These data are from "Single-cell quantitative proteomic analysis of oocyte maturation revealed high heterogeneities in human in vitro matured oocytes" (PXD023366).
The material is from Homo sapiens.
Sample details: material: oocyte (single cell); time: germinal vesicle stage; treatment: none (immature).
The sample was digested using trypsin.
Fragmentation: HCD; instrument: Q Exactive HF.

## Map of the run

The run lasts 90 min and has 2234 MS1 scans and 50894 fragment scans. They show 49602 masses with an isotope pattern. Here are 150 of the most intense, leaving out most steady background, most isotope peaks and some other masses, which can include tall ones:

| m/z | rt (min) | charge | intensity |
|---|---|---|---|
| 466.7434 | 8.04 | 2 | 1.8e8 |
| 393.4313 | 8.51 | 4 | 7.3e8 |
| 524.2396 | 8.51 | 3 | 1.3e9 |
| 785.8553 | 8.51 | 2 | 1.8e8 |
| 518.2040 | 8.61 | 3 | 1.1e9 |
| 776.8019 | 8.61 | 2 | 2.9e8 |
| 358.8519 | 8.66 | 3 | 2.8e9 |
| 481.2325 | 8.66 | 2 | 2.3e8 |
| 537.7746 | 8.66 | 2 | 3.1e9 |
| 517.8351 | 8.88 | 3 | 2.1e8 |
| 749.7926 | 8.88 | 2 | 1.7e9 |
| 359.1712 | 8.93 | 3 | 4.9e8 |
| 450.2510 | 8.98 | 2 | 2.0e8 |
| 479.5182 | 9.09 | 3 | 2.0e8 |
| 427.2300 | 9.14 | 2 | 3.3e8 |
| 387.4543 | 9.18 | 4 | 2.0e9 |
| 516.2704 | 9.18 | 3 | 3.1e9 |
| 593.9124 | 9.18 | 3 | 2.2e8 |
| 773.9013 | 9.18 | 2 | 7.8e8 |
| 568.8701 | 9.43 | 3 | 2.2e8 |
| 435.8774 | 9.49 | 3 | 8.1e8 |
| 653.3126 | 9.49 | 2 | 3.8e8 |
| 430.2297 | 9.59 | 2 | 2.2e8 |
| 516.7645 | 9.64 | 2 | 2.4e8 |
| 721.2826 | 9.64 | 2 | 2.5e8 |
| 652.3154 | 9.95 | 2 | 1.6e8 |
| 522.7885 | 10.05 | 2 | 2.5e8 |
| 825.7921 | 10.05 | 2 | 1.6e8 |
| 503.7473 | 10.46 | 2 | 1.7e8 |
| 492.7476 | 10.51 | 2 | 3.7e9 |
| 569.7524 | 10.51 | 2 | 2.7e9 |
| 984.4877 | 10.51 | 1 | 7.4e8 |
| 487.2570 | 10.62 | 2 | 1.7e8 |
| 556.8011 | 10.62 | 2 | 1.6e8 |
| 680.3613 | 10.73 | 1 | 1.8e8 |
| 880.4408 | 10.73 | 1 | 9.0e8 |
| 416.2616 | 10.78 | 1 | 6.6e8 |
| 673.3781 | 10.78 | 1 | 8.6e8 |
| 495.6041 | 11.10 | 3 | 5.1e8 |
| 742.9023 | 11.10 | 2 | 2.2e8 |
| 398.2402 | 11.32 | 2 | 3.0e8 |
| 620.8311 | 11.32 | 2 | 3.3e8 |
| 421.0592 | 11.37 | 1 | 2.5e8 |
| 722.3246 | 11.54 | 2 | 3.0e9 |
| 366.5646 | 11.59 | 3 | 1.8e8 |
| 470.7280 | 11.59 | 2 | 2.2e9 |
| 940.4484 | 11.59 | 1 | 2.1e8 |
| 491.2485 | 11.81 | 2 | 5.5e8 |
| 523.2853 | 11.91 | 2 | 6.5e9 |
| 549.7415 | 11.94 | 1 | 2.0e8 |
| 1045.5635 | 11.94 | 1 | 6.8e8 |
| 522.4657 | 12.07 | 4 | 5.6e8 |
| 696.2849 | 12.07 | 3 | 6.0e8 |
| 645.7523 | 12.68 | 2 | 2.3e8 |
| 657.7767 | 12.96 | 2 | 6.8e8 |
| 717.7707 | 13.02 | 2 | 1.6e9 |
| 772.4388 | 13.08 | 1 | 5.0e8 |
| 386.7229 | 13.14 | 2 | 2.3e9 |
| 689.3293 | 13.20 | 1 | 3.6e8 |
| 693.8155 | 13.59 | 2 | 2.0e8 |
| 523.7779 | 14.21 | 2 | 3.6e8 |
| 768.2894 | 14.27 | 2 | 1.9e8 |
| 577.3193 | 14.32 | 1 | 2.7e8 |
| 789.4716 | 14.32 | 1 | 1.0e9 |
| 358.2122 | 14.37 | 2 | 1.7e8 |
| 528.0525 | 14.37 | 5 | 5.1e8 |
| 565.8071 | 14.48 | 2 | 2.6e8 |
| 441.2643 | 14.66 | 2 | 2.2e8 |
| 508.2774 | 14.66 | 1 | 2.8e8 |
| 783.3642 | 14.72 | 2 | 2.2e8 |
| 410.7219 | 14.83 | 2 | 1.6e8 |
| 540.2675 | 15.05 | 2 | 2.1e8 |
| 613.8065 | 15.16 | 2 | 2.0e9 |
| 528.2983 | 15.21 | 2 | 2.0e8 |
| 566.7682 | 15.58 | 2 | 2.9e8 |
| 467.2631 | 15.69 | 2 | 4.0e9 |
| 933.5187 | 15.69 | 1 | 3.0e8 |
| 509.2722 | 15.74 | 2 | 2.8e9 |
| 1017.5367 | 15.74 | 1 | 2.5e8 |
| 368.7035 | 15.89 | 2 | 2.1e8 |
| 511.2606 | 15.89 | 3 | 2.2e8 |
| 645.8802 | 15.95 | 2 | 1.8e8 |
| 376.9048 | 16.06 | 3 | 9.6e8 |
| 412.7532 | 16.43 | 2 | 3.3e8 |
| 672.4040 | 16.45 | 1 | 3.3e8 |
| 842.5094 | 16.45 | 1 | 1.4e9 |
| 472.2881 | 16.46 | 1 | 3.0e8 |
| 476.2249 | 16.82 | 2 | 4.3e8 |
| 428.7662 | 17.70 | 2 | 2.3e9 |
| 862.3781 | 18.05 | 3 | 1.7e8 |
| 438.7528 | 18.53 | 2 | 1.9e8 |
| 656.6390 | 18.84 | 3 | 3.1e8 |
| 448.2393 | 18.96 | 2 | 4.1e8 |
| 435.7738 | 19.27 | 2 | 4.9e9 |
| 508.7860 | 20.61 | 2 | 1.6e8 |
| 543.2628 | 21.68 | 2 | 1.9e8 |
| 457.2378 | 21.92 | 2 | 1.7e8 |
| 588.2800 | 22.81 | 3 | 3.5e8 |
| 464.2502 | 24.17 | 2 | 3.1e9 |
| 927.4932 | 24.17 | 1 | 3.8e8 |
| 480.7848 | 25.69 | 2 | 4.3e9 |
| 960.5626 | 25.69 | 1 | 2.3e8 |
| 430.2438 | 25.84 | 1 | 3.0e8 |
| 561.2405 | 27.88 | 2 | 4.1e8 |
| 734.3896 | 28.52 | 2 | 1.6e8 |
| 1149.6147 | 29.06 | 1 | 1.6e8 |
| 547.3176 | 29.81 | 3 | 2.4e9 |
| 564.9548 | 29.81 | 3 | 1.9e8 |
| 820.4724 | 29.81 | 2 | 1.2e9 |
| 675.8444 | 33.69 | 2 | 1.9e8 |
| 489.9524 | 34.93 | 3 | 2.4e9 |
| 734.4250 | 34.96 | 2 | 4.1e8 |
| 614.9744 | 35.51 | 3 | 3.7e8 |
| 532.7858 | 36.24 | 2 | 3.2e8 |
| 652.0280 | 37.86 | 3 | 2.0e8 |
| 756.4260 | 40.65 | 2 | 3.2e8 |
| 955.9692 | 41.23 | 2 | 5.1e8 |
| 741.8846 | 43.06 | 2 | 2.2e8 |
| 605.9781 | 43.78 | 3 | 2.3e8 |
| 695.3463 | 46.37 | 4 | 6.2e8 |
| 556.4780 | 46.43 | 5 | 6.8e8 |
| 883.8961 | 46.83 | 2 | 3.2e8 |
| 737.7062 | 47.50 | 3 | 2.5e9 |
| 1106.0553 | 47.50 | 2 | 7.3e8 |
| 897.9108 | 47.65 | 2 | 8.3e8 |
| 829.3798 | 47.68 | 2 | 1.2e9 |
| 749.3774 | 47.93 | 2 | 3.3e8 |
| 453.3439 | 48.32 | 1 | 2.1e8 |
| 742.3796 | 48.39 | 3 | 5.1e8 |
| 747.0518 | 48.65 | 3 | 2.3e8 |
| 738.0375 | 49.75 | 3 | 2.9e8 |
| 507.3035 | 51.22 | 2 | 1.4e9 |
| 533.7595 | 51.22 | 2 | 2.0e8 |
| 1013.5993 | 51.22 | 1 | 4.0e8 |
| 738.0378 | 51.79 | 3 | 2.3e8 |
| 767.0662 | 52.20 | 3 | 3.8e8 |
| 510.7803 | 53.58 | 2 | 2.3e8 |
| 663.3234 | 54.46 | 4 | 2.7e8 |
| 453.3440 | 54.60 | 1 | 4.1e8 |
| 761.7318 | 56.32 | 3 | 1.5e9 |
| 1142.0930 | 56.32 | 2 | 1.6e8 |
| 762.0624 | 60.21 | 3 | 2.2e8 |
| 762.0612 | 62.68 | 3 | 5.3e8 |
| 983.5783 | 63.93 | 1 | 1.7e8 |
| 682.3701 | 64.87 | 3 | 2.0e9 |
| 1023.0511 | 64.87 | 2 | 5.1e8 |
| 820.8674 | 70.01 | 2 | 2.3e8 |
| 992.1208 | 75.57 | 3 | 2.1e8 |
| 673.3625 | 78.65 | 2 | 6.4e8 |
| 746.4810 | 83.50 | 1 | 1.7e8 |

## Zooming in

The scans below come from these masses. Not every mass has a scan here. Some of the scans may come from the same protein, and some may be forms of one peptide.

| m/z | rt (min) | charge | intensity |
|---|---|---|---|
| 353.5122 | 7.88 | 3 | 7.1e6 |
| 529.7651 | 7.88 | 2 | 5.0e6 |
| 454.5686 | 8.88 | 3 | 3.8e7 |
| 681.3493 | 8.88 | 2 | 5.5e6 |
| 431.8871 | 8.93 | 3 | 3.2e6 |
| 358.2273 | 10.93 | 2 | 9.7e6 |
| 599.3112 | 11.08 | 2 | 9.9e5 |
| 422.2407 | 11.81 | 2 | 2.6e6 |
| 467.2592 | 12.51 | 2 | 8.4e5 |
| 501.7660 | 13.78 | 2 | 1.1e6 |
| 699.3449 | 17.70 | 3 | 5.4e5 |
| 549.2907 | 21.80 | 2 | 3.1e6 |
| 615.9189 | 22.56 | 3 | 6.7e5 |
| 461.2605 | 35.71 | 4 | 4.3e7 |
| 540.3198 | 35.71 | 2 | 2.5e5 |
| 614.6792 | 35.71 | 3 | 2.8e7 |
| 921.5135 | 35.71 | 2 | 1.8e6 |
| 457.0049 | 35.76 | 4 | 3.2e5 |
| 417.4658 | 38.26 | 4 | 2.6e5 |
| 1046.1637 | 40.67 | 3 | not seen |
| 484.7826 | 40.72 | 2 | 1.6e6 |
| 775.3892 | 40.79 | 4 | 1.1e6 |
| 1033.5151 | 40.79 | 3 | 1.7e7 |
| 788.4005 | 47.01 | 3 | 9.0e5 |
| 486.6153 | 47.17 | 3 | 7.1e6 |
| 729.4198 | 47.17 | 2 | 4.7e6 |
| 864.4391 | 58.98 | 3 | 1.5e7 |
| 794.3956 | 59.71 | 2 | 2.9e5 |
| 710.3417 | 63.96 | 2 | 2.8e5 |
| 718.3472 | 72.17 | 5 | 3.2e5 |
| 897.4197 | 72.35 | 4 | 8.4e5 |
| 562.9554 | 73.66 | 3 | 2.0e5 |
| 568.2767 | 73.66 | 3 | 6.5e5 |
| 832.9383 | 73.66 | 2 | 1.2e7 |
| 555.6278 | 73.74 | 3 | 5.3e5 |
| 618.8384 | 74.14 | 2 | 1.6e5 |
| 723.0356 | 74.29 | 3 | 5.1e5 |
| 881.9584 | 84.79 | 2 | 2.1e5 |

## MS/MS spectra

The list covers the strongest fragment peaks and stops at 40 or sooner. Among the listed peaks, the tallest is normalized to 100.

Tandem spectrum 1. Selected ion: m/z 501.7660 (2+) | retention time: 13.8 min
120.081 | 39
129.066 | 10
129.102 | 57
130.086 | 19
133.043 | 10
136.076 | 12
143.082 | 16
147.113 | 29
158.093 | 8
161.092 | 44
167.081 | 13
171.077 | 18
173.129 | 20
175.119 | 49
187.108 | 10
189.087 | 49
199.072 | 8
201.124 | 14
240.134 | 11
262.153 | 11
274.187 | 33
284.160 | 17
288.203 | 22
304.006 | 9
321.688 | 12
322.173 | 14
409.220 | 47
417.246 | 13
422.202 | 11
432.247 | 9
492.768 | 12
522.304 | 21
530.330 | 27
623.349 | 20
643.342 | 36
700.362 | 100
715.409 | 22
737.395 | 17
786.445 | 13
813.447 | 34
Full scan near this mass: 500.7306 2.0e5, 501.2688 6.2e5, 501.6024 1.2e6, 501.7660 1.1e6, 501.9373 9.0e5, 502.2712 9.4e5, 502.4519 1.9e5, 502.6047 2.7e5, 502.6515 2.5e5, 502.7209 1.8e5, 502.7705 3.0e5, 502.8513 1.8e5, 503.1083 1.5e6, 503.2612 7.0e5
Candidate sequences: {"ESAGQLEIR": 0.98}
Fragment ions:
175.119	y1
189.087	a2
530.330	y4
715.409	y6
288.203	y2
786.445	y7
417.246	y3
199.072	b2-H2O
158.093	y1-NH3

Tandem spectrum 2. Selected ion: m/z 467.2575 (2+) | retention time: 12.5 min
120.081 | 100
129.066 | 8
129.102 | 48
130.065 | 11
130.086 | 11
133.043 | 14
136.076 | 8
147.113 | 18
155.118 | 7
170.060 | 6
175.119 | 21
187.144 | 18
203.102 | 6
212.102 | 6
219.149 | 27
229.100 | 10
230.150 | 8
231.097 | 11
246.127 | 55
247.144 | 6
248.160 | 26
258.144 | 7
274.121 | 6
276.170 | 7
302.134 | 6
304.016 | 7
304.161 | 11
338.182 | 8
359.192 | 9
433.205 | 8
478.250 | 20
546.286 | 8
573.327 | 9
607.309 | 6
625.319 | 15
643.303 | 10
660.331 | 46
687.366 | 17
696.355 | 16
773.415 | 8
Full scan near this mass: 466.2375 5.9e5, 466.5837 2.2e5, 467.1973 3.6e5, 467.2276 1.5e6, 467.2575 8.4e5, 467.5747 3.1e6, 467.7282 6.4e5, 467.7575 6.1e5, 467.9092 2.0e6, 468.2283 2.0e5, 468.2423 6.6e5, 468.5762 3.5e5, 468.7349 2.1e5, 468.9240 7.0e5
Candidate sequences: {"FVNPTVEK": 0.65}
Fragment ions:
120.081	Imm-F
129.102	y1-H2O
219.149	a2
147.113	y1
687.366	y6
130.086	y1-NH3
573.327	y5
258.144	y2-H2O
247.144	b2

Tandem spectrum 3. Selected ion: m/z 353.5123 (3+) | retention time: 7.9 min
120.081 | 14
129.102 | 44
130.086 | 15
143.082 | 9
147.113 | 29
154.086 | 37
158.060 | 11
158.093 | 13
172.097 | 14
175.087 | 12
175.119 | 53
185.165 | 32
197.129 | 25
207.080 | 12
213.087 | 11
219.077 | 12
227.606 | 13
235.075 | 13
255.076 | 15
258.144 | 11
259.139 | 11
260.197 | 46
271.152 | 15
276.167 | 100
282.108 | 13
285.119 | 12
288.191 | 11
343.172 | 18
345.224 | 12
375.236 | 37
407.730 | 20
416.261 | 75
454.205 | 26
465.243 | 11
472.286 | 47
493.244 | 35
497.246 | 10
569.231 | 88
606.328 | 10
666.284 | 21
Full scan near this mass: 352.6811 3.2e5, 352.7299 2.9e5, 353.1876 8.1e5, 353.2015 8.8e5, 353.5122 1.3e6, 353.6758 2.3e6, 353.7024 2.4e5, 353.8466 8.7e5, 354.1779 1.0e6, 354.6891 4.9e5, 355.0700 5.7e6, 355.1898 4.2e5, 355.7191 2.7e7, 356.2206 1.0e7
Candidate sequences: {"EDARDPVTR": 0.99}
Fragment ions:
276.167	y2
569.231	b5-H2O
175.119	y1
472.286	y4
375.236	y3
454.205	b4-H2O
197.129	int. PV
666.284	b6-H2O
407.730	y7(2+)
343.172	int. DAR
158.093	y1-NH3
227.606	b4-H2O(2+)
285.119	b5-H2O(2+)
213.087	int. DP
259.139	y2-NH3
465.243	y8(2+)

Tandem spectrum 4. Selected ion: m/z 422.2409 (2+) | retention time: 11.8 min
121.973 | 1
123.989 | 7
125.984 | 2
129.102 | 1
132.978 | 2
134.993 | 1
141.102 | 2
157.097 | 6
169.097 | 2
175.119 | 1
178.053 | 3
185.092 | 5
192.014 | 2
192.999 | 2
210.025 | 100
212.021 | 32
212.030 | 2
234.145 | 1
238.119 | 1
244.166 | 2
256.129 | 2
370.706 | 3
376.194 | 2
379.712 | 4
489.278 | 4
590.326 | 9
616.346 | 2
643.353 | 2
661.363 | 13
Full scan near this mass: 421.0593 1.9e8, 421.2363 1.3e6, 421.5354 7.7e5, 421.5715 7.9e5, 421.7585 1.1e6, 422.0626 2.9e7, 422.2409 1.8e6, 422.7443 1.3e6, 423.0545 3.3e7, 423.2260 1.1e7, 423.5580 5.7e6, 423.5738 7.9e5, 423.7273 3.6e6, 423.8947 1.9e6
Candidate sequences: {"VQLMQPK": 0.40}
Fragment ions:
244.166	y2
616.346	y5
129.102	y1-H2O

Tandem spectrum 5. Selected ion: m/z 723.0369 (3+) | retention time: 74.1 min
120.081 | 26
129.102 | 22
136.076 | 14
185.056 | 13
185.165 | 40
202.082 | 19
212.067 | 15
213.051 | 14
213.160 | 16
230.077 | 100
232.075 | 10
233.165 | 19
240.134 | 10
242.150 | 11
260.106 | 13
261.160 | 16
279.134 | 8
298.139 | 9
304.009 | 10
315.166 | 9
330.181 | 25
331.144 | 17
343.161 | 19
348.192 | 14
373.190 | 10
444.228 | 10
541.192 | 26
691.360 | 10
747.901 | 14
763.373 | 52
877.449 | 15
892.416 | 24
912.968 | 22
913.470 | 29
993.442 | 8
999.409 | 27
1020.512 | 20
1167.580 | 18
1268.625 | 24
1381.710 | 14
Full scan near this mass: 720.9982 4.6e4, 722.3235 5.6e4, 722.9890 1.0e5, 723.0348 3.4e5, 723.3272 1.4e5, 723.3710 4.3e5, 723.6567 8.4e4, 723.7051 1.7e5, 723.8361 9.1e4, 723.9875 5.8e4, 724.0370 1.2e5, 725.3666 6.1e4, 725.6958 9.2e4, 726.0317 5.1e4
Candidate sequences: {"DNIAC[Carbamidomethyl]VILTFKEPFGTEGR": 0.99}
Fragment ions:
230.077	b2
763.373	y7
185.165	int. VI-CO
913.470	y16(2+) 13C
120.081	Imm-F
1268.625	y11
892.416	y8
912.968	y16(2+)
1020.512	y9
343.161	b3
202.082	a2
1167.580	y10
331.144	int. AC[Carbamidomethyl]V
213.160	int. VI
212.067	b2-H2O
877.449	y15(2+)
747.901	y13(2+)
1381.710	y12
213.051	b2-NH3
260.106	int. C[Carbamidomethyl]V
444.228	int. IAC[Carbamidomethyl]V
691.360	y12(2+)
373.190	int. C[Carbamidomethyl]VI
232.075	int. AC[Carbamidomethyl]
315.166	a3

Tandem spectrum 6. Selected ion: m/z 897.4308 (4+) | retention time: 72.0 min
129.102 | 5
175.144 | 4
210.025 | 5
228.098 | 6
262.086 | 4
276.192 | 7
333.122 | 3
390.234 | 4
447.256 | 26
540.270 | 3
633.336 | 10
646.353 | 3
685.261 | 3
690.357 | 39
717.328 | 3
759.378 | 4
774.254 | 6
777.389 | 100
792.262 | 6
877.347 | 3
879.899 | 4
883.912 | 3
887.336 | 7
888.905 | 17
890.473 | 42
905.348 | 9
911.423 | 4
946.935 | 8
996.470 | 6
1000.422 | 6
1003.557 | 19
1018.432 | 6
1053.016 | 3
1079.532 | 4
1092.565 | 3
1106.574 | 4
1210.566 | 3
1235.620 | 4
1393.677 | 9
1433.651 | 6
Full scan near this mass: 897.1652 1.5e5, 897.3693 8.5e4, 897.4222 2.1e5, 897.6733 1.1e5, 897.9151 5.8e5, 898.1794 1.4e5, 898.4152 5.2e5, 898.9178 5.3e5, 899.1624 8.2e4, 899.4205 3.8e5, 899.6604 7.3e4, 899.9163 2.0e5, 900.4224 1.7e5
Candidate sequences: unidentified

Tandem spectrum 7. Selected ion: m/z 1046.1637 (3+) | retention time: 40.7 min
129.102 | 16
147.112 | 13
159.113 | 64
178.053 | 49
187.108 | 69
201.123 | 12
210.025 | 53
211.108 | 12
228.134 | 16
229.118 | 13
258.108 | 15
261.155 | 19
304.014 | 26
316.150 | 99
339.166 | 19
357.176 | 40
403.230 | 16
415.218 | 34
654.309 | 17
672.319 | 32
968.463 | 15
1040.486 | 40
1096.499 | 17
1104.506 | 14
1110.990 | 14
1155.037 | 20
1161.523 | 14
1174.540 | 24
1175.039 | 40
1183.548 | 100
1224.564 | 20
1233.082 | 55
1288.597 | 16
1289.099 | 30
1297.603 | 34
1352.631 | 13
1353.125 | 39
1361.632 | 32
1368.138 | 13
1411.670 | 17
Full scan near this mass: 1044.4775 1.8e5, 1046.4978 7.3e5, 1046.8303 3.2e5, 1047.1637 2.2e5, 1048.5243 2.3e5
Candidate sequences: {"SVEVQEVGTQGSPVEVQEAGTQQSLQAANK and a calcium ion in place of two protons (+37.947 Da), position not fixed by the fragments": 0.40}
Fragment ions:
1183.548	y23(2+)
316.150	b3
187.108	b2
159.113	a2
1233.082	y24(2+)
1175.039	y23-NH3(2+)
357.176	int. EVQ
1040.486	y20(2+)
1353.125	y26-NH3(2+)
1297.603	y25(2+)
415.218	b4
672.319	b6
1361.632	y26(2+)
1289.099	y25-NH3(2+)
1174.540	y23-H2O(2+)
1155.037	y22(2+)
1224.564	y24-NH3(2+)
339.166	int. EVQ-H2O
261.155	y2
654.309	b6-H2O
1288.597	y25-H2O(2+)
403.230	y4
228.134	int. VQ
129.102	y1-H2O
968.463	y18(2+)
258.108	int. QE
1104.506	y21(2+)
147.112	y1
1352.631	y26-H2O(2+)
229.118	int. VE
211.108	int. VE-H2O
201.123	int. SL

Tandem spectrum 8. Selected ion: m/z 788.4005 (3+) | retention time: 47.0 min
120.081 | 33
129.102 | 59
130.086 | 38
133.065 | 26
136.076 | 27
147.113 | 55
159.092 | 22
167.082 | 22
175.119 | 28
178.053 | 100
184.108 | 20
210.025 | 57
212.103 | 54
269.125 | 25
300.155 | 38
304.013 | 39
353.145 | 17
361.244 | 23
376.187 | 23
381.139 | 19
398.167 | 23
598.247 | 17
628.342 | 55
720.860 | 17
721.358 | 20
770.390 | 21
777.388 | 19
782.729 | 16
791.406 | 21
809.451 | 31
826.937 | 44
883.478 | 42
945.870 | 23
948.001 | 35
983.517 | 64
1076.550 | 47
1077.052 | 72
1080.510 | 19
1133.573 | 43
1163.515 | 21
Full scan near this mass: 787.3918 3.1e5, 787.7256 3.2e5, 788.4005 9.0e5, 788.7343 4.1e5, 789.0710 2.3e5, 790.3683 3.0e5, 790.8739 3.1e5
Candidate sequences: {"PNGEAEILVFGRPSYQEDTIK": 0.99}
Fragment ions:
1077.052	y19(2+) 13C
983.517	y17(2+)
129.102	y1-H2O
147.113	y1
212.103	b2
1076.550	y19(2+)
826.937	y14(2+)
1133.573	y20(2+)
883.478	y15(2+)
130.086	y1-NH3
948.001	y16(2+)
120.081	Imm-F
136.076	Imm-Y
269.125	b3
398.167	b4
361.244	y3
770.390	y13(2+)
184.108	a2
721.358	y12(2+) 13C
381.139	b4-NH3
598.247	b6
720.860	y12(2+)
782.729	parent-NH3(3+)

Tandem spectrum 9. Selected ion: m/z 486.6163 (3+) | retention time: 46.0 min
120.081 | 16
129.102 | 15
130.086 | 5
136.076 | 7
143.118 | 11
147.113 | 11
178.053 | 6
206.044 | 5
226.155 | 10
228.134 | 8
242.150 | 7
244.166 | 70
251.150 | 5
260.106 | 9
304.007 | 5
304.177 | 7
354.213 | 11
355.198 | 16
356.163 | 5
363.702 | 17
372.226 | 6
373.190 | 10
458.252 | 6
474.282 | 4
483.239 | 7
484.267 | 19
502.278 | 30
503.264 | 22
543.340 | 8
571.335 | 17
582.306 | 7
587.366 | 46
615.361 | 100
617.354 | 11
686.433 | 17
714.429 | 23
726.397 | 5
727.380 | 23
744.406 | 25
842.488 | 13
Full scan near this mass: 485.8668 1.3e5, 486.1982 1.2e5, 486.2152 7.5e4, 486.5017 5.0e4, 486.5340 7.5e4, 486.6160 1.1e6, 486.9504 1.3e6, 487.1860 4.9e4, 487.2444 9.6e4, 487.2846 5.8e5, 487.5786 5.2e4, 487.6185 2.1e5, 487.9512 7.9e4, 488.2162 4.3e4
Candidate sequences: {"RFPTLVQLMQPK": 0.99}
Fragment ions:
615.361	b5
244.166	y2
587.366	a5
502.278	b4
744.406	y6
727.380	y6-NH3
714.429	b6
503.264	y4
484.267	b4-H2O
686.433	a6
355.198	y3-NH3
120.081	Imm-F
129.102	y1-H2O
842.488	b7
354.213	y3-H2O
147.113	y1
373.190	int. QLM
226.155	y2-H2O
260.106	int. MQ
228.134	int. VQ
242.150	int. QL
304.177	b2
372.226	y3
130.086	y1-NH3
474.282	a4

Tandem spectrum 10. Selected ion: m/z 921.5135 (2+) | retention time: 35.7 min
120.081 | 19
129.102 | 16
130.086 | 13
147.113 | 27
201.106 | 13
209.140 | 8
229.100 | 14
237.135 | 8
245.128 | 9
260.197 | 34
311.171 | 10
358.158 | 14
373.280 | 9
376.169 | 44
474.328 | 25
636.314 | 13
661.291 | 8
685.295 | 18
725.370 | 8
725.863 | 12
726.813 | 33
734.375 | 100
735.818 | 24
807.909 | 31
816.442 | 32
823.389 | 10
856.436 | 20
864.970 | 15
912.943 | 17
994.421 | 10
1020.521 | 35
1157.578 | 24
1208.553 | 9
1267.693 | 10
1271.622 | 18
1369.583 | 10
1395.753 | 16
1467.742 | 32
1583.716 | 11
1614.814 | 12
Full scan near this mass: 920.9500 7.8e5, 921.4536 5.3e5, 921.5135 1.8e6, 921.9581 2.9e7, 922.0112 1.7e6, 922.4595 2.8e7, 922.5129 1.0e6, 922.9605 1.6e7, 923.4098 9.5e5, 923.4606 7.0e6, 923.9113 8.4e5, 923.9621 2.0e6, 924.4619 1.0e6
Candidate sequences: {"IPHVQGMSQILIHVNR": 0.90}
Fragment ions:
816.442	y14(2+)
1395.753	y12
864.970	y15(2+)
1267.693	y11
Likely co-fragmented peptide: MPFPVNHGASSEDTLLK, charge 2, m/z 921.96; its peaks: y1 147.113, b2 229.100, y2 260.197, y3 373.280, b3 376.169, y4 474.328, b7 823.389, y10 1020.521, y11 1157.578, y12 1271.622, b13 1369.583, y14 1467.742, b15 1583.716, y15 1614.814

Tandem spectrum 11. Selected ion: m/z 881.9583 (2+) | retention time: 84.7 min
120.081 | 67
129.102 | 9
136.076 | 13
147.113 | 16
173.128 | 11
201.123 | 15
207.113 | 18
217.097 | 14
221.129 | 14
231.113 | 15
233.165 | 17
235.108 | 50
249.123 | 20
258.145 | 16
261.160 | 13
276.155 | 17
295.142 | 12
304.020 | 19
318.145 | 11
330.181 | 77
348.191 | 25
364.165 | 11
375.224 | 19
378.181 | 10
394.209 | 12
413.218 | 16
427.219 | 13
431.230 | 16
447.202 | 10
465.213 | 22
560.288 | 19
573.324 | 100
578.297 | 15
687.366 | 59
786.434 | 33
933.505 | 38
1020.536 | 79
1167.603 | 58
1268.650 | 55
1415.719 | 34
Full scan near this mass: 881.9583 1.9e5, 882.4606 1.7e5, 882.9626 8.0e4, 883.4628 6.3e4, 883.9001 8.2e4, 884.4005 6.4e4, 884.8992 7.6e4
Candidate sequences: {"FSIFTFSFVNPTVEK": 0.99}
Fragment ions:
573.324	y5
1020.536	y9
330.181	b3-H2O
120.081	Imm-F
687.366	y6
1167.603	y10
1268.650	y11
235.108	b2
933.505	y8
1415.719	y12
786.434	y7
348.191	b3
249.123	int. FT
375.224	y3
207.113	a2
276.155	y2
233.165	int. IF-CO
258.145	y2-H2O
147.113	y1
231.113	int. FT-H2O
578.297	b5-H2O
201.123	int. SI
221.129	int. FT-CO
217.097	b2-H2O
427.219	int. PTVE
261.160	int. IF
173.128	int. SI-CO
129.102	y1-H2O

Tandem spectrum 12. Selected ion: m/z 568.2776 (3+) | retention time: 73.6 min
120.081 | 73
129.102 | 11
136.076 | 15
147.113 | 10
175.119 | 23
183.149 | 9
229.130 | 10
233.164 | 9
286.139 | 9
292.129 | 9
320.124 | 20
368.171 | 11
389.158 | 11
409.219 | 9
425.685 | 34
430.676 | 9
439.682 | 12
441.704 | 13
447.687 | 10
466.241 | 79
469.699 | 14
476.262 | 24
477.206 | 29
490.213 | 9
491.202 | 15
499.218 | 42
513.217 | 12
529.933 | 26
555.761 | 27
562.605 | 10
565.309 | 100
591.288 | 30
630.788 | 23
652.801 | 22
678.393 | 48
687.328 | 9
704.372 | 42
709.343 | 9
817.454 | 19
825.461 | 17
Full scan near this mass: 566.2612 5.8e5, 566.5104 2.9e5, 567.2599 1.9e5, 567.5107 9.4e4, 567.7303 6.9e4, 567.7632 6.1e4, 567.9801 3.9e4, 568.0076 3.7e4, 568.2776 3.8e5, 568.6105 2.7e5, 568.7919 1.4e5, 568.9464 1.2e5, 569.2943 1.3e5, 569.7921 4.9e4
Candidate sequences: {"DGLLPENTFIVGYAR + a calcium ion in place of two protons (+37.947 Da) (site open)": 0.90}
Fragment ions:
565.309	y5
466.241	y4
120.081	Imm-F
678.393	y6
529.933	y14(3+)
175.119	y1
652.801	y11(2+)
825.461	y7
136.076	Imm-Y
229.130	y2-NH3
562.605	parent-NH3(3+)
409.219	y3
292.129	int. GYA
709.343	y12(2+)
286.139	b3

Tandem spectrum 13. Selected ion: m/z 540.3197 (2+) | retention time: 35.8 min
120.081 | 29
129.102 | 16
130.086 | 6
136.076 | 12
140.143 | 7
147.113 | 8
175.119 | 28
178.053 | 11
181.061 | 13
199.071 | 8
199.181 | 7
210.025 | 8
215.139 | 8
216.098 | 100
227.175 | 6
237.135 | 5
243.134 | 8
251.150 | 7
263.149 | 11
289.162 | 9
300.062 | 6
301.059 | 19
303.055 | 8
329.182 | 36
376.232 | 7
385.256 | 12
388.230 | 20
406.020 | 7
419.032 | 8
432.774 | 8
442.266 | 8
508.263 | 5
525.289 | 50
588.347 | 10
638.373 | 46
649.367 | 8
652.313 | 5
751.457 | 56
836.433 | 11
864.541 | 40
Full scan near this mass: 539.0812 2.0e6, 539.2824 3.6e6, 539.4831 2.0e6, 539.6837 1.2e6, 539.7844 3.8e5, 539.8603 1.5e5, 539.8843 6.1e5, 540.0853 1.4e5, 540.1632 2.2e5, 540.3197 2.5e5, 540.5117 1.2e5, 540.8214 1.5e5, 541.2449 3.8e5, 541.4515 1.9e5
Candidate sequences: {"SQILIHVNR": 0.99}
Fragment ions:
216.098	b2
751.457	y6
525.289	y4
638.373	y5
864.541	y7
329.182	b3
175.119	y1
388.230	y3
263.149	y4(2+)
289.162	y2
432.774	y7(2+)
199.071	b2-NH3
442.266	b4
199.181	int. IL-CO
251.150	int. IH
376.232	y6(2+)
227.175	int. IL
237.135	int. HV
508.263	y4-NH3

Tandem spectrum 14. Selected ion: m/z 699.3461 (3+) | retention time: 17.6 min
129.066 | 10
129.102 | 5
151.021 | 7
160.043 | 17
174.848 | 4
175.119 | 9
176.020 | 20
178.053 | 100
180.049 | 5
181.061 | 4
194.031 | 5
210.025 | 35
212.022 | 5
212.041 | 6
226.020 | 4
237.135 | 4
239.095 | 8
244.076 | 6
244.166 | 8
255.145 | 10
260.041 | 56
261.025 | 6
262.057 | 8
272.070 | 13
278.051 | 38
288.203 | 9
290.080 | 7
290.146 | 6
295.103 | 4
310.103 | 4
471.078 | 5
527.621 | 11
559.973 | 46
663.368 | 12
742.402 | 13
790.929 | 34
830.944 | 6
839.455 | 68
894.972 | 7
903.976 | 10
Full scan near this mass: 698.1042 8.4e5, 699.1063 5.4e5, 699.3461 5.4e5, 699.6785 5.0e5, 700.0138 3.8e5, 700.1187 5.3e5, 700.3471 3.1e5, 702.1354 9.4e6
Candidate sequences: {"EC[Carbamidomethyl]EPPSAGAAVTARPGQEIR": 0.90}
Fragment ions:
839.455	y17(2+)
559.973	y17(3+)
790.929	y16(2+)
272.070	b2-H2O
742.402	y15(2+)
663.368	y13(2+)
903.976	y18(2+)
175.119	y1
288.203	y2
290.080	b2
894.972	y18-H2O(2+)
830.944	y17-NH3(2+)

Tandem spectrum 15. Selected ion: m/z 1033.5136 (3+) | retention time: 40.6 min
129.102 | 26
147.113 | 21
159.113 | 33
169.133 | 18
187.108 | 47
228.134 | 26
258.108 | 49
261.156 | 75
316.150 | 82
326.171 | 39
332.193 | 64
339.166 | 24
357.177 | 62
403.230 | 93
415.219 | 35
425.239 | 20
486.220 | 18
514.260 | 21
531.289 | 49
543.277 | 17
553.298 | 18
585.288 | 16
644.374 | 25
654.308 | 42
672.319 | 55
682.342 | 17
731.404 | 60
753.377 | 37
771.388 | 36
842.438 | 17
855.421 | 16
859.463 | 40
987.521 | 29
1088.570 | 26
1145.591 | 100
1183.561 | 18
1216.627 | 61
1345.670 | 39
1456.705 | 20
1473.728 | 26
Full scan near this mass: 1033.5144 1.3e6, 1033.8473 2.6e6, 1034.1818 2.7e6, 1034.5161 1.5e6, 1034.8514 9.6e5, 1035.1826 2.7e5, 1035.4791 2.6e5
Candidate sequences: {"SVEVQEVGTQGSPVEVQEAGTQQSLQAANK": 0.99}
Fragment ions:
1145.591	y11
403.230	y4
316.150	b3
261.156	y2
332.193	y3
357.177	int. EVQ
1216.627	y12
731.404	y7
672.319	b6
258.108	int. QE
531.289	y5
187.108	b2
654.308	b6-H2O
859.463	y8
1345.670	y13
326.171	int. PVE
753.377	b7-H2O
771.388	b7
415.219	b4
159.113	a2
987.521	y9
228.134	int. VQ
129.102	y1-H2O
1088.570	y10
1473.728	y14
644.374	y6
339.166	int. EVQ-H2O
147.113	y1
514.260	y5-NH3
1456.705	y28(2+)
425.239	int. PVEV
553.298	int. PVEVQ
1183.561	b12-H2O
486.220	int. EVQE
543.277	b5
682.342	int. PVEVQE
842.438	y8-NH3

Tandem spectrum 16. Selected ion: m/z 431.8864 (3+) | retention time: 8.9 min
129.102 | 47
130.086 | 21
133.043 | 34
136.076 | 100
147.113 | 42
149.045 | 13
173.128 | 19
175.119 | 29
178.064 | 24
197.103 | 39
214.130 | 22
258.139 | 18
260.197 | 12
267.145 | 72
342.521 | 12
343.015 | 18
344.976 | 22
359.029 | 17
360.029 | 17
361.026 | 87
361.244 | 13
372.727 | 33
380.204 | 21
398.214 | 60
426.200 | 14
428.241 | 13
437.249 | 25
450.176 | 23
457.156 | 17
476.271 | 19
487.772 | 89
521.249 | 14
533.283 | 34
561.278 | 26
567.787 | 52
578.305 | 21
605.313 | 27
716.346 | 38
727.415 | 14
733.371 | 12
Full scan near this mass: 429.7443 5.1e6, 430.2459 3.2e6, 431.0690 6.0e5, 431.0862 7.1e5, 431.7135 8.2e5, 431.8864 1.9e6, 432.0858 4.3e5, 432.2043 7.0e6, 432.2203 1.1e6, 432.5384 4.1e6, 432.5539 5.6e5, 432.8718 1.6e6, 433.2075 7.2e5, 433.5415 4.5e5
Candidate sequences: {"GRPSYQEDTIK": 0.99}
Fragment ions:
136.076	Imm-Y
398.214	b4
129.102	y1-H2O
147.113	y1
197.103	b2-NH3
716.346	y6-NH3
533.283	a5
605.313	y5
561.278	b5
214.130	b2
380.204	b4-H2O
130.086	y1-NH3
476.271	y4
361.244	y3
733.371	y6
260.197	y2

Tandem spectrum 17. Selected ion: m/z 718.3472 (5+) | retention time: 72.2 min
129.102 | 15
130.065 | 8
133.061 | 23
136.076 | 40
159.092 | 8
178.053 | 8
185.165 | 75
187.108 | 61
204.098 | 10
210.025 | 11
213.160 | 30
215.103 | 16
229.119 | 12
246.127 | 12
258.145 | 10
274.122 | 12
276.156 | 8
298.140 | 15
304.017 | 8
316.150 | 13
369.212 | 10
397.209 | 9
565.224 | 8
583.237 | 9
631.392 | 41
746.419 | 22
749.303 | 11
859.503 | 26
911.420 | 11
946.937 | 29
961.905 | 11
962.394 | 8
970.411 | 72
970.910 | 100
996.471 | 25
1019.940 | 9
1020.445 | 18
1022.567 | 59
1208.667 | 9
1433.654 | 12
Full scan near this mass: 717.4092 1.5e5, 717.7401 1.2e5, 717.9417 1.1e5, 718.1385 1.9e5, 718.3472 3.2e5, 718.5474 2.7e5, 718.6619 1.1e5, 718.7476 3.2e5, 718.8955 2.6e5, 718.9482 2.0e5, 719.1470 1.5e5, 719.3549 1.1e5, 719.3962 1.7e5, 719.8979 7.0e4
Candidate sequences: {"DVMQNHLLQMLC[Carbamidomethyl]LVAMEKPASTNSDDVRDEK": 0.60}
Fragment ions:
187.108	a2
946.937	y17(2+)
996.471	y18(2+)
215.103	b2
129.102	y1-H2O
1433.654	y13
911.420	y16(2+)
258.145	y2-H2O
276.156	y2

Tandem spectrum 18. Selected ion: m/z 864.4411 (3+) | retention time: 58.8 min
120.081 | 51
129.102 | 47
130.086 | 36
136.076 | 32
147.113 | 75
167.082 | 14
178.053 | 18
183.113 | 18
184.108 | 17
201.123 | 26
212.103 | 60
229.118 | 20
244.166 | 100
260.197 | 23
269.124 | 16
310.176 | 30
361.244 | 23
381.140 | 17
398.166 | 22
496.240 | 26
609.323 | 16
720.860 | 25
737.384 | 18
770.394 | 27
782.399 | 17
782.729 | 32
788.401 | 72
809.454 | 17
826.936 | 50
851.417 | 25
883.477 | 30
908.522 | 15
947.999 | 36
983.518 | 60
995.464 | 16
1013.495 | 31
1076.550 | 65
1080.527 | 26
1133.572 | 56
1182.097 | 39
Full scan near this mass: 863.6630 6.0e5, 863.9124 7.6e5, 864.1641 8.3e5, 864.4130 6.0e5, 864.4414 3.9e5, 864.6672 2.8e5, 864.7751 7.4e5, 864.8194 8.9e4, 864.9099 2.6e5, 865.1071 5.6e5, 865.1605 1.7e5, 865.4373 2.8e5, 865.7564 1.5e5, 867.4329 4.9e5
Relative to scan 8, the neutral mass is about 228.12 Da heavier. Recurring here: scan 8's y12(2+), y13(2+), y14(2+), y15(2+), y16(2+), y17(2+), y19(2+) and y20(2+).
Candidate sequences: {"LDPNGEAEILVFGRPSYQEDTIK": 0.99}
Fragment ions:
147.113	y1
788.401	y21(3+)
1076.550	y19(2+)
212.103	int. PN
983.518	y17(2+)
1133.572	y20(2+)
120.081	Imm-F
826.936	y14(2+)
129.102	y1-H2O
1182.097	y21(2+)
130.086	y1-NH3
947.999	y16(2+)
136.076	Imm-Y
883.477	y15(2+)
770.394	y13(2+)
201.123	a2
1080.527	y9
720.860	y12(2+)
361.244	y3
260.197	y2
398.166	int. PNGE
229.118	b2
184.108	int. PN-CO
269.124	int. PNG

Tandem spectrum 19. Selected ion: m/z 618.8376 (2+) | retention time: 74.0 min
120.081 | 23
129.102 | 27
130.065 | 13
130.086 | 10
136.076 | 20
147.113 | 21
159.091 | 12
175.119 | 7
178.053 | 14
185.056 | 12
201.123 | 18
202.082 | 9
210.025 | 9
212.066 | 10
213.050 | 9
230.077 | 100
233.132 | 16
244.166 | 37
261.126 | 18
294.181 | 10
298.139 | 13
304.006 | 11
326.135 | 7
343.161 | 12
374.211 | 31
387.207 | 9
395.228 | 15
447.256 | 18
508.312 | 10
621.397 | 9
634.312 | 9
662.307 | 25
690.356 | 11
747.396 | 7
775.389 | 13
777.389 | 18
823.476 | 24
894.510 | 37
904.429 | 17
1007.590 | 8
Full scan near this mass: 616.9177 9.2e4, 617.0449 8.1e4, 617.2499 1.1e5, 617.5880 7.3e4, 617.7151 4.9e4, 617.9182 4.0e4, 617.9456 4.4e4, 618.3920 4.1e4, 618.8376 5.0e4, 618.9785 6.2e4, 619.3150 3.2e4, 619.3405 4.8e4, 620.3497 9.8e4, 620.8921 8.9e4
Candidate sequences: {"DNIACVILTFK": 0.99}
Fragment ions:
230.077	b2
894.510	y8
129.102	y1-H2O
823.476	y7
120.081	Imm-F
147.113	y1
395.228	y3
343.161	b3
130.086	y1-NH3
294.181	y2
212.066	b2-H2O
508.312	y4
387.207	int. IACV
621.397	y5
202.082	a2
213.050	b2-NH3
1007.590	y9
326.135	b3-NH3

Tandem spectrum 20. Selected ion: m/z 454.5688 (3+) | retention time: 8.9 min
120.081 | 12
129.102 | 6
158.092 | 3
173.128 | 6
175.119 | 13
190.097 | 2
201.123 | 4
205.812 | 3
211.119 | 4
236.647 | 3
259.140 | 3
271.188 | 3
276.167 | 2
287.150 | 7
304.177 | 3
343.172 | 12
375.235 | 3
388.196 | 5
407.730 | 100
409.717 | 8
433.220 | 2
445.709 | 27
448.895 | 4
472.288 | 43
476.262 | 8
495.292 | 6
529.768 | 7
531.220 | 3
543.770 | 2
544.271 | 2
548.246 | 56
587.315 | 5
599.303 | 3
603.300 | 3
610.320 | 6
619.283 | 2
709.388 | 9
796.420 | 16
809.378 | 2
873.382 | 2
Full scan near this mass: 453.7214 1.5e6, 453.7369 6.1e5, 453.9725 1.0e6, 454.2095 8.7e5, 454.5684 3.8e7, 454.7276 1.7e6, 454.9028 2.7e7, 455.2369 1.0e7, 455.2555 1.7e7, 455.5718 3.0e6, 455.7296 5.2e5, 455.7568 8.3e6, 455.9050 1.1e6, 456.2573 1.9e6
Relative to scan 3, the neutral mass is about 303.17 Da heavier. Shared peaks include scan 3's y1, y2, y3, y4 and y7(2+).
Candidate sequences: {"FREDARDPVTR": 0.99}
Fragment ions:
407.730	y7(2+)
548.246	b4
472.288	y4
445.709	b7(2+)
175.119	y1
120.081	Imm-F
343.172	int. DAR
529.768	y9(2+)
287.150	b2-NH3
587.315	y5
388.196	b6(2+)
448.895	parent-NH3(3+)
236.647	y4(2+)
158.092	y1-NH3
259.140	y2-NH3
599.303	y10-NH3(2+)
304.177	b2
531.220	b4-NH3
375.235	y3
619.283	b5
544.271	b9(2+) 13C
873.382	b7-NH3
543.770	b9(2+)
276.167	y2
433.220	b3
Likely co-fragmented peptide: LSVDYGKK, charge 2, m/z 455.26; its peaks: b2 201.123, y4 495.292, y5 610.320, y6 709.388, y7 796.420

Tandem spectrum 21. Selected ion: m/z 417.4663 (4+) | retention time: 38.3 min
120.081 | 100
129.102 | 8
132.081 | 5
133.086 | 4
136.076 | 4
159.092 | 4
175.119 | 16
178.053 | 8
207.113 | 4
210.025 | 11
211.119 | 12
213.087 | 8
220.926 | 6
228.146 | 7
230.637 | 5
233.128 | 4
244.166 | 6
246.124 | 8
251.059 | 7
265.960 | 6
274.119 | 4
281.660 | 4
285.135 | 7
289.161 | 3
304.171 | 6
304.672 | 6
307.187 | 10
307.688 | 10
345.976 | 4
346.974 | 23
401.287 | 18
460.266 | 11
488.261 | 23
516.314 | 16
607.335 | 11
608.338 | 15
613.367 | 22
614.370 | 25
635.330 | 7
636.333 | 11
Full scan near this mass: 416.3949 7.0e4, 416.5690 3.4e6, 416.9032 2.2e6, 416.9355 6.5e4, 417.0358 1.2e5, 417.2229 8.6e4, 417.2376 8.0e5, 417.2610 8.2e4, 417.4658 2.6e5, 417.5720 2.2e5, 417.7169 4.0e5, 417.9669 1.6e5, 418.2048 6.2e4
Candidate sequences: {"FSWFHSEFLKNPK": 0.60}
Fragment ions:
120.081	Imm-F
129.102	y1-H2O
244.166	y2
159.092	Imm-W
207.113	a2

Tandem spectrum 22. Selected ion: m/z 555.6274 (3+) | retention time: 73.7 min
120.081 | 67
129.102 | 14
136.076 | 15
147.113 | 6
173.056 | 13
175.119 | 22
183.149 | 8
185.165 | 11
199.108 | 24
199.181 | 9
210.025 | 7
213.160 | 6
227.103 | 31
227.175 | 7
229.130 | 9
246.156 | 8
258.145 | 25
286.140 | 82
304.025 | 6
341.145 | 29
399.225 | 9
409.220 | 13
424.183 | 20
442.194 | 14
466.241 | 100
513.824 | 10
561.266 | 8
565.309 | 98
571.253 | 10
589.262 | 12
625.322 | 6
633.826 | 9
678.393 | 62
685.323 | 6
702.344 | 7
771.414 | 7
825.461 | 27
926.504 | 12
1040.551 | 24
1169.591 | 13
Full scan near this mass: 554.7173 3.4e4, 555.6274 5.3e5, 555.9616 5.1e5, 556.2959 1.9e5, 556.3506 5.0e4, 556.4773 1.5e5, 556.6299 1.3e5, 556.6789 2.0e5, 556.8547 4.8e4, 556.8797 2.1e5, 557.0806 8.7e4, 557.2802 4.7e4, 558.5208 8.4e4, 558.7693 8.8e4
Against scan 12, this peptide measures about 37.95 Da lighter. Shared peaks include scan 12's b3, y1, y3, y4, y5, y6 and y7. Moved by the same mass, divided by the ion's charge: that scan's y11(2+) to 633.826.
Candidate sequences: {"DGLLPENTFIVGYAR": 0.99}
Fragment ions:
466.241	y4
565.309	y5
286.140	b3
120.081	Imm-F
678.393	y6
227.103	int. PE
341.145	int. PEN
825.461	y7
258.145	a3
1040.551	y9
199.108	int. PE-CO
175.119	y1
136.076	Imm-Y
442.194	int. PENT
409.220	y3
1169.591	y10
173.056	b2
589.262	int. PENTF
926.504	y8
185.165	int. IV-CO
229.130	y2-NH3
199.181	int. LL-CO
399.225	b4
633.826	y11(2+)
246.156	y2
702.344	int. PENTFI
227.175	int. LL
213.160	int. IV
625.322	b6

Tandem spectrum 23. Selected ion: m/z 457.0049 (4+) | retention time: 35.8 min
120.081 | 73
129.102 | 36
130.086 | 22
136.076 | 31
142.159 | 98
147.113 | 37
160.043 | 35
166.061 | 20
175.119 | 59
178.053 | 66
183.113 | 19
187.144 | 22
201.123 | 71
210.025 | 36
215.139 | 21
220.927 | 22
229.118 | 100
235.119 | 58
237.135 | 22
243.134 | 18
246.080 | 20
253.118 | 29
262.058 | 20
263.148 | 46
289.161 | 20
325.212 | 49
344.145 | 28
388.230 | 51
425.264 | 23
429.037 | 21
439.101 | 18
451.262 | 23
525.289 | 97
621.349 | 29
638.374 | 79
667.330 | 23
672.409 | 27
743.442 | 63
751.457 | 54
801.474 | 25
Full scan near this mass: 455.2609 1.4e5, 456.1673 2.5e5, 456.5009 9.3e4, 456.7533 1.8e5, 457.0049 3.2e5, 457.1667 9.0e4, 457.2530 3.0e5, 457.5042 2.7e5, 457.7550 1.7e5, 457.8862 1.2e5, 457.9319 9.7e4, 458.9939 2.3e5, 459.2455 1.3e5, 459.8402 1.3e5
Candidate sequences: {"IPHVQGMSQ[Ammonia-loss]ILIHVNR": 0.20, "IPHVQ[Ammonia-loss]GMSQILIHVNR": 0.20}
Localization is not certain.
Fragment ions under the best match:
525.289	y4
638.374	y5
175.119	y1
751.457	y6
388.230	y3
263.148	y4(2+)
621.349	y5-NH3
289.161	y2

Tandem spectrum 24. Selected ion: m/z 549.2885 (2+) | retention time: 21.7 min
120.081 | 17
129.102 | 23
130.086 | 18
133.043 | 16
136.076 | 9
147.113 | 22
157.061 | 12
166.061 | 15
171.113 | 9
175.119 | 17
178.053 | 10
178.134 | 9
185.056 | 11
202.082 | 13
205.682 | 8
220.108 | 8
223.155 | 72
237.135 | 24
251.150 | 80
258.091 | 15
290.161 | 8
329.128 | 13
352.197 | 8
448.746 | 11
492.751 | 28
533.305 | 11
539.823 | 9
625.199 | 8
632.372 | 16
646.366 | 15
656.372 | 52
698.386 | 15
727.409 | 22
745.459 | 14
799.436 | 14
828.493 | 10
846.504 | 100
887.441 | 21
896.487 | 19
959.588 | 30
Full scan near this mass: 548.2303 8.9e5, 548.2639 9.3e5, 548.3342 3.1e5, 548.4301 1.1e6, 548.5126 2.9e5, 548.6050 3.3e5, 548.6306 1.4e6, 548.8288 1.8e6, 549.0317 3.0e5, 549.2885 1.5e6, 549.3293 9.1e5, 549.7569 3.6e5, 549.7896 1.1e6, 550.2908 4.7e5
Candidate sequences: {"LPC[Carbamidomethyl]APSPISR": 0.90, "SNPTFYLQK": 0.05}
The fragments do not clearly separate these candidates.
Fragment ions under the best match:
656.372	y6
492.751	y9(2+)
727.409	y7
887.441	y8
175.119	y1
133.043	Imm-C(cam)

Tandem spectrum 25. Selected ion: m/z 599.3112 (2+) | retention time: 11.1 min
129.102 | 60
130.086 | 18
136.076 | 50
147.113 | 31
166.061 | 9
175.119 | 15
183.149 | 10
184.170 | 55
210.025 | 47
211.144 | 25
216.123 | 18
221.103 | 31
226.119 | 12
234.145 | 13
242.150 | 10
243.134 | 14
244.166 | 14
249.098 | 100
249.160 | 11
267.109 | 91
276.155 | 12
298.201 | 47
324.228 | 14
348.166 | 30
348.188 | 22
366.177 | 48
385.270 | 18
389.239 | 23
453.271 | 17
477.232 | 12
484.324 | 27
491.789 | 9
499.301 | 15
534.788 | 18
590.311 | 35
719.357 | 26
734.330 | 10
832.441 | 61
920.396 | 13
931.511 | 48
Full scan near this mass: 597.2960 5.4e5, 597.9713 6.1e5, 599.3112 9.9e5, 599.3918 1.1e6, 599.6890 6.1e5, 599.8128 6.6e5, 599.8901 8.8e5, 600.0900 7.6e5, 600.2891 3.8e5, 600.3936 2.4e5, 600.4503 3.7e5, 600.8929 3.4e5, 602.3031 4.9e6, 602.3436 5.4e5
Candidate sequences: {"EHVLELENSK": 0.99}
Fragment ions:
249.098	b2-H2O
267.109	b2
832.441	y7
129.102	y1-H2O
931.511	y8
366.177	b3
590.311	y5
147.113	y1
348.166	b3-H2O
719.357	y6
348.188	y3
130.086	y1-NH3
534.788	y9(2+)
243.134	int. LE
234.145	y2
477.232	y4

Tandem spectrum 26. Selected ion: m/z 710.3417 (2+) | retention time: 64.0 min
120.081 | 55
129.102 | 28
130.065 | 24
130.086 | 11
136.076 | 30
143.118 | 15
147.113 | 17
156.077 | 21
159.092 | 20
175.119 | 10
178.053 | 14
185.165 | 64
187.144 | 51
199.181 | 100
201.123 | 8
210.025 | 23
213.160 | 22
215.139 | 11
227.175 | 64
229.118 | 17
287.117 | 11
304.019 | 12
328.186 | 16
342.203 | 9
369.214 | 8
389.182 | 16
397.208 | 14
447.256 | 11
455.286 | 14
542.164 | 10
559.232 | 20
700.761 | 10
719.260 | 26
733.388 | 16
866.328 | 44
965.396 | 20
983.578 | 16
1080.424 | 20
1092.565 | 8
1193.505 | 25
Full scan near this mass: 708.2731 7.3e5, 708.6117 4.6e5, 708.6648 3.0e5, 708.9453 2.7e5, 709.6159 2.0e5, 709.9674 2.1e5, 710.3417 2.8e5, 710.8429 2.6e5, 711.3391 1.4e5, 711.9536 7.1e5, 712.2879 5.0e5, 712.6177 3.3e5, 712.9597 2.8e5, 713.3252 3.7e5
Candidate sequences: {"LILDVFC[Carbamidomethyl]GSQMH": 0.99}
Fragment ions:
199.181	a2
227.175	b2
120.081	Imm-F
866.328	y7
719.260	y6
1193.505	y10
156.077	y1
1080.424	y9
559.232	y5
965.396	y8
229.118	int. LD
328.186	int. LDV
455.286	b4
287.117	y2
342.203	int. ILD
201.123	int. LD-CO

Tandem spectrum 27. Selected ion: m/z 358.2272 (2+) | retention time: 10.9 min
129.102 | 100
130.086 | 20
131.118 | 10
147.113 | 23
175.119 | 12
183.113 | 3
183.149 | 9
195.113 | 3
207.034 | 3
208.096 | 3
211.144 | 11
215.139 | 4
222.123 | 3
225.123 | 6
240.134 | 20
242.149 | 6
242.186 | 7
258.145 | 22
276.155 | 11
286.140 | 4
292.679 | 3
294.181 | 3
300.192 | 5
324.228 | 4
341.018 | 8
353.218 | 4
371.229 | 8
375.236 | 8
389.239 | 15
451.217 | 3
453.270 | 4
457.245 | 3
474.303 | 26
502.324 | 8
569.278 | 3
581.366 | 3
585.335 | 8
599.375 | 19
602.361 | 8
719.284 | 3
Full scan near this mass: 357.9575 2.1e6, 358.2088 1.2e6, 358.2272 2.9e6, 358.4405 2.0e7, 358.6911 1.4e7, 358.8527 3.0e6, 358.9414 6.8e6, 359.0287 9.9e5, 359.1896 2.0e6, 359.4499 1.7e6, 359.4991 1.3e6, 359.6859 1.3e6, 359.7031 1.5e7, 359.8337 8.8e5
Candidate sequences: {"QIKAAGK": 0.50, "IQKAAGK": 0.10, "GAIKQAK": 0.05}
Fragment ions under the best match:
129.102	y1-H2O
474.303	y5
147.113	y1
258.145	y3-NH3
130.086	y1-NH3
225.123	b2-NH3
242.149	b2
353.218	b3-NH3

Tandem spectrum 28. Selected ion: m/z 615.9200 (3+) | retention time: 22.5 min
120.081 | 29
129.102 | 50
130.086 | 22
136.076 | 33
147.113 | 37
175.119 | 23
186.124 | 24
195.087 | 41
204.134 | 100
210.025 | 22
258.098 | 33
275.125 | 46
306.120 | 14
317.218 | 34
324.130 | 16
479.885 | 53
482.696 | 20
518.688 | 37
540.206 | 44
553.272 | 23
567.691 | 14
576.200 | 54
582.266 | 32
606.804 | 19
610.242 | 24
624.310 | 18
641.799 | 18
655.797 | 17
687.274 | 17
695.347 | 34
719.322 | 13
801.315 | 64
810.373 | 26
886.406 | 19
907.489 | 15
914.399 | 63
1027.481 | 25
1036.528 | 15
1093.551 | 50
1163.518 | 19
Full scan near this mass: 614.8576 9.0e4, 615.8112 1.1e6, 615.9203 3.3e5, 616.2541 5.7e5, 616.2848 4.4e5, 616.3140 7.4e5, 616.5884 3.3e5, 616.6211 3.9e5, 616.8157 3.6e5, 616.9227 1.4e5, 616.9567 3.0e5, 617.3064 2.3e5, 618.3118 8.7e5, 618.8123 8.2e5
Candidate sequences: {"NSYVAGQYDDAASYQR + a potassium ion in place of a proton (+37.956 Da) (site open)": 0.40}
Fragment ions:
695.347	y6
136.076	Imm-Y
810.373	y7
610.242	parent-NH3(3+)
553.272	y4
175.119	y1
624.310	y5

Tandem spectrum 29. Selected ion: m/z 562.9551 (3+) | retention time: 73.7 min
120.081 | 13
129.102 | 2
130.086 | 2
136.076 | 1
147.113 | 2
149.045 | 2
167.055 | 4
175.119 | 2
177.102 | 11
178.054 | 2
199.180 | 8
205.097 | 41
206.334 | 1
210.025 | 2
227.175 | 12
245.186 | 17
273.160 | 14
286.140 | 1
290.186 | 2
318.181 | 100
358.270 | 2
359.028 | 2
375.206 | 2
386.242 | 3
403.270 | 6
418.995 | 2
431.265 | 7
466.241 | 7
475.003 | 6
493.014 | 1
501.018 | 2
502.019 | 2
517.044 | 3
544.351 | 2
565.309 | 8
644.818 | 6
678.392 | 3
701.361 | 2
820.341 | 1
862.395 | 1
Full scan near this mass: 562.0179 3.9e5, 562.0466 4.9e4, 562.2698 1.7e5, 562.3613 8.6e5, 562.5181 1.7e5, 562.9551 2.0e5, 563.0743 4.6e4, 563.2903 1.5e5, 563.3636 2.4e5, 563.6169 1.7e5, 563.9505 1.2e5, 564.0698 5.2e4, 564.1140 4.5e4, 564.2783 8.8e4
Candidate sequences: {"DGLLPENTFIVGYAR + a sodium ion in place of a proton (+21.982 Da) (site open)": 0.40}
Fragment ions:
120.081	Imm-F
565.309	y5
466.241	y4
644.818	y11(2+)
678.392	y6
701.361	y12(2+)
175.119	y1
862.395	b8
286.140	b3
136.076	Imm-Y

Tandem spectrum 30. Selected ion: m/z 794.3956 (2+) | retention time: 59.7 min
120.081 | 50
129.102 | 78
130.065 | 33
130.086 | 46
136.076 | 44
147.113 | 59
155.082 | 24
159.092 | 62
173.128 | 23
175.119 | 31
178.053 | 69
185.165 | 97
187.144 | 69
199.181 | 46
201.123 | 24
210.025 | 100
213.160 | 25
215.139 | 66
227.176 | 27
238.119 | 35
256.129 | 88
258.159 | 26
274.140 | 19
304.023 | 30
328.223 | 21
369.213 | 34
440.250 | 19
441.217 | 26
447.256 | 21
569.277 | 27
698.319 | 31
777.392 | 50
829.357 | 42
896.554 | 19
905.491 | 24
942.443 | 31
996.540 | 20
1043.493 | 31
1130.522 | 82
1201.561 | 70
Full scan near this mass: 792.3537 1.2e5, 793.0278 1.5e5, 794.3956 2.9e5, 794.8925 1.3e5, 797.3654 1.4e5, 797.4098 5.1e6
Candidate sequences: {"ATTLASTLMEQYMK": 0.99}
Fragment ions:
256.129	b3-H2O
1130.522	y9
129.102	y1-H2O
1201.561	y10
147.113	y1
130.086	y1-NH3
136.076	Imm-Y
829.357	y6
369.213	b4-H2O
942.443	y7
1043.493	y8
698.319	y5
569.277	y4
441.217	y3
155.082	b2-H2O
440.250	b5-H2O
274.140	b3

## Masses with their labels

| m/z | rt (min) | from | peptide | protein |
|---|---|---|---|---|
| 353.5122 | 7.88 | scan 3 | EDARDPVTR | KHDC3L |
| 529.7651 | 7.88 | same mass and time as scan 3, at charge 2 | EDARDPVTR | KHDC3L |
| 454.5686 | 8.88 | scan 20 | FREDARDPVTR | KHDC3L |
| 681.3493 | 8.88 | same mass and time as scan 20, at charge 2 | FREDARDPVTR | KHDC3L |
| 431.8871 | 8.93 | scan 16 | GRPSYQEDTIK | KHDC3L |
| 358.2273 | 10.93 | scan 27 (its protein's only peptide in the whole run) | QIKAAGK (uncertain) | WDR59, if the peptide is right (rests on one peptide) |
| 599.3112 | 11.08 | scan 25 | EHVLELENSK | AKAP1 |
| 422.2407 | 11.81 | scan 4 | VQLMQPK (only a guess) | KHDC3L, if the peptide is right |
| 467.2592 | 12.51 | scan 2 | FVNPTVEK (uncertain) | ZP4, if the peptide is right |
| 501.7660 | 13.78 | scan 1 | ESAGQLEIR | ALG13 |
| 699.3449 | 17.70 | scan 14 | EC[Carbamidomethyl]EPPSAGAAVTARPGQEIR | LNPK |
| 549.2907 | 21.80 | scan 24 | LPC[Carbamidomethyl]APSPISR | ZP4 |
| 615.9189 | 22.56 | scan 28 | NSYVAGQYDDAASYQR and a potassium ion in place of a proton (+37.956 Da), position not fixed by the fragments (only a guess) | G6PD, if the peptide is right |
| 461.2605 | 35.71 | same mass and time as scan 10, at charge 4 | IPHVQGMSQILIHVNR | KHDC3L |
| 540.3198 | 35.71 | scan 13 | SQILIHVNR | KHDC3L |
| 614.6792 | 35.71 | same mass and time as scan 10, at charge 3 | IPHVQGMSQILIHVNR | KHDC3L |
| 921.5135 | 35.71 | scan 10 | IPHVQGMSQILIHVNR | KHDC3L |
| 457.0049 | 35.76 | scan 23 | IPHVQGMSQ[Ammonia-loss]ILIHVNR (only a guess) | KHDC3L, if the peptide is right |
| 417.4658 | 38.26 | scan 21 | FSWFHSEFLKNPK (uncertain) | KHDC3L, if the peptide is right |
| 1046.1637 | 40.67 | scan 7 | SVEVQEVGTQGSPVEVQEAGTQQSLQAANK with a calcium ion in place of two protons (+37.947 Da) (unlocalised) (only a guess) | KHDC3L, if the peptide is right |
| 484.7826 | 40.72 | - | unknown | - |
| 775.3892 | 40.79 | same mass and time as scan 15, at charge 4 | SVEVQEVGTQGSPVEVQEAGTQQSLQAANK | KHDC3L |
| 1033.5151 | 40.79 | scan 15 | SVEVQEVGTQGSPVEVQEAGTQQSLQAANK | KHDC3L |
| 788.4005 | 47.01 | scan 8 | PNGEAEILVFGRPSYQEDTIK | KHDC3L |
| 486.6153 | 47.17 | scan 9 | RFPTLVQLMQPK | KHDC3L |
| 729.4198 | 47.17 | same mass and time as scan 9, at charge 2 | RFPTLVQLMQPK | KHDC3L |
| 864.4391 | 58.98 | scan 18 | LDPNGEAEILVFGRPSYQEDTIK | KHDC3L |
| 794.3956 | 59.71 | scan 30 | ATTLASTLMEQYMK | RASA1 |
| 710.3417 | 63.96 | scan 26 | LILDVFC[Carbamidomethyl]GSQMH | G6PD |
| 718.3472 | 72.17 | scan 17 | DVMQNHLLQMLC[Carbamidomethyl]LVAMEKPASTNSDDVRDEK (uncertain) | G6PD, if the peptide is right |
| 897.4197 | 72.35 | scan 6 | unknown | - |
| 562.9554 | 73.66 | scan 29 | DGLLPENTFIVGYAR with a sodium ion in place of a proton (+21.982 Da) (unlocalised) (only a guess) | G6PD, if the peptide is right |
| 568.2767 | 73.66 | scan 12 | DGLLPENTFIVGYAR plus a calcium ion in place of two protons (+37.947 Da), site not determined | G6PD |
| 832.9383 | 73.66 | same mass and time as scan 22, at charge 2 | DGLLPENTFIVGYAR | G6PD |
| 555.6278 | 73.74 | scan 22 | DGLLPENTFIVGYAR | G6PD |
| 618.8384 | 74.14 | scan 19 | DNIACVILTFK | G6PD |
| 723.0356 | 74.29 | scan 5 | DNIAC[Carbamidomethyl]VILTFKEPFGTEGR | G6PD |
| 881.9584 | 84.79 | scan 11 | FSIFTFSFVNPTVEK | ZP4 |

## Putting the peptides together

- Scans 3, 8, 9, 10, 13, 15, 16, 18 and 20: 9 peptides of KH domain-containing protein 3 (KHDC3L, Q587J8). These scans cover residues 6-17, 63-101, 159-188 and 206-216 of its 217 residues. Scans 4, 7, 21 and 23 may belong here too.
- Scans 5, 12, 19, 22 and 26: 4 peptides of Glucose-6-phosphate 1-dehydrogenase (G6PD, P11413). These scans cover residues 58-72, 228-246 and 440-451 of its 515 residues. Scans 17, 28 and 29 may belong here too.
- Scans 11 and 24: 2 peptides of Zona pellucida sperm-binding protein 4 (ZP4, Q12836). These scans cover residues 152-161 and 417-431 of its 540 residues. Scan 2 may belong here too.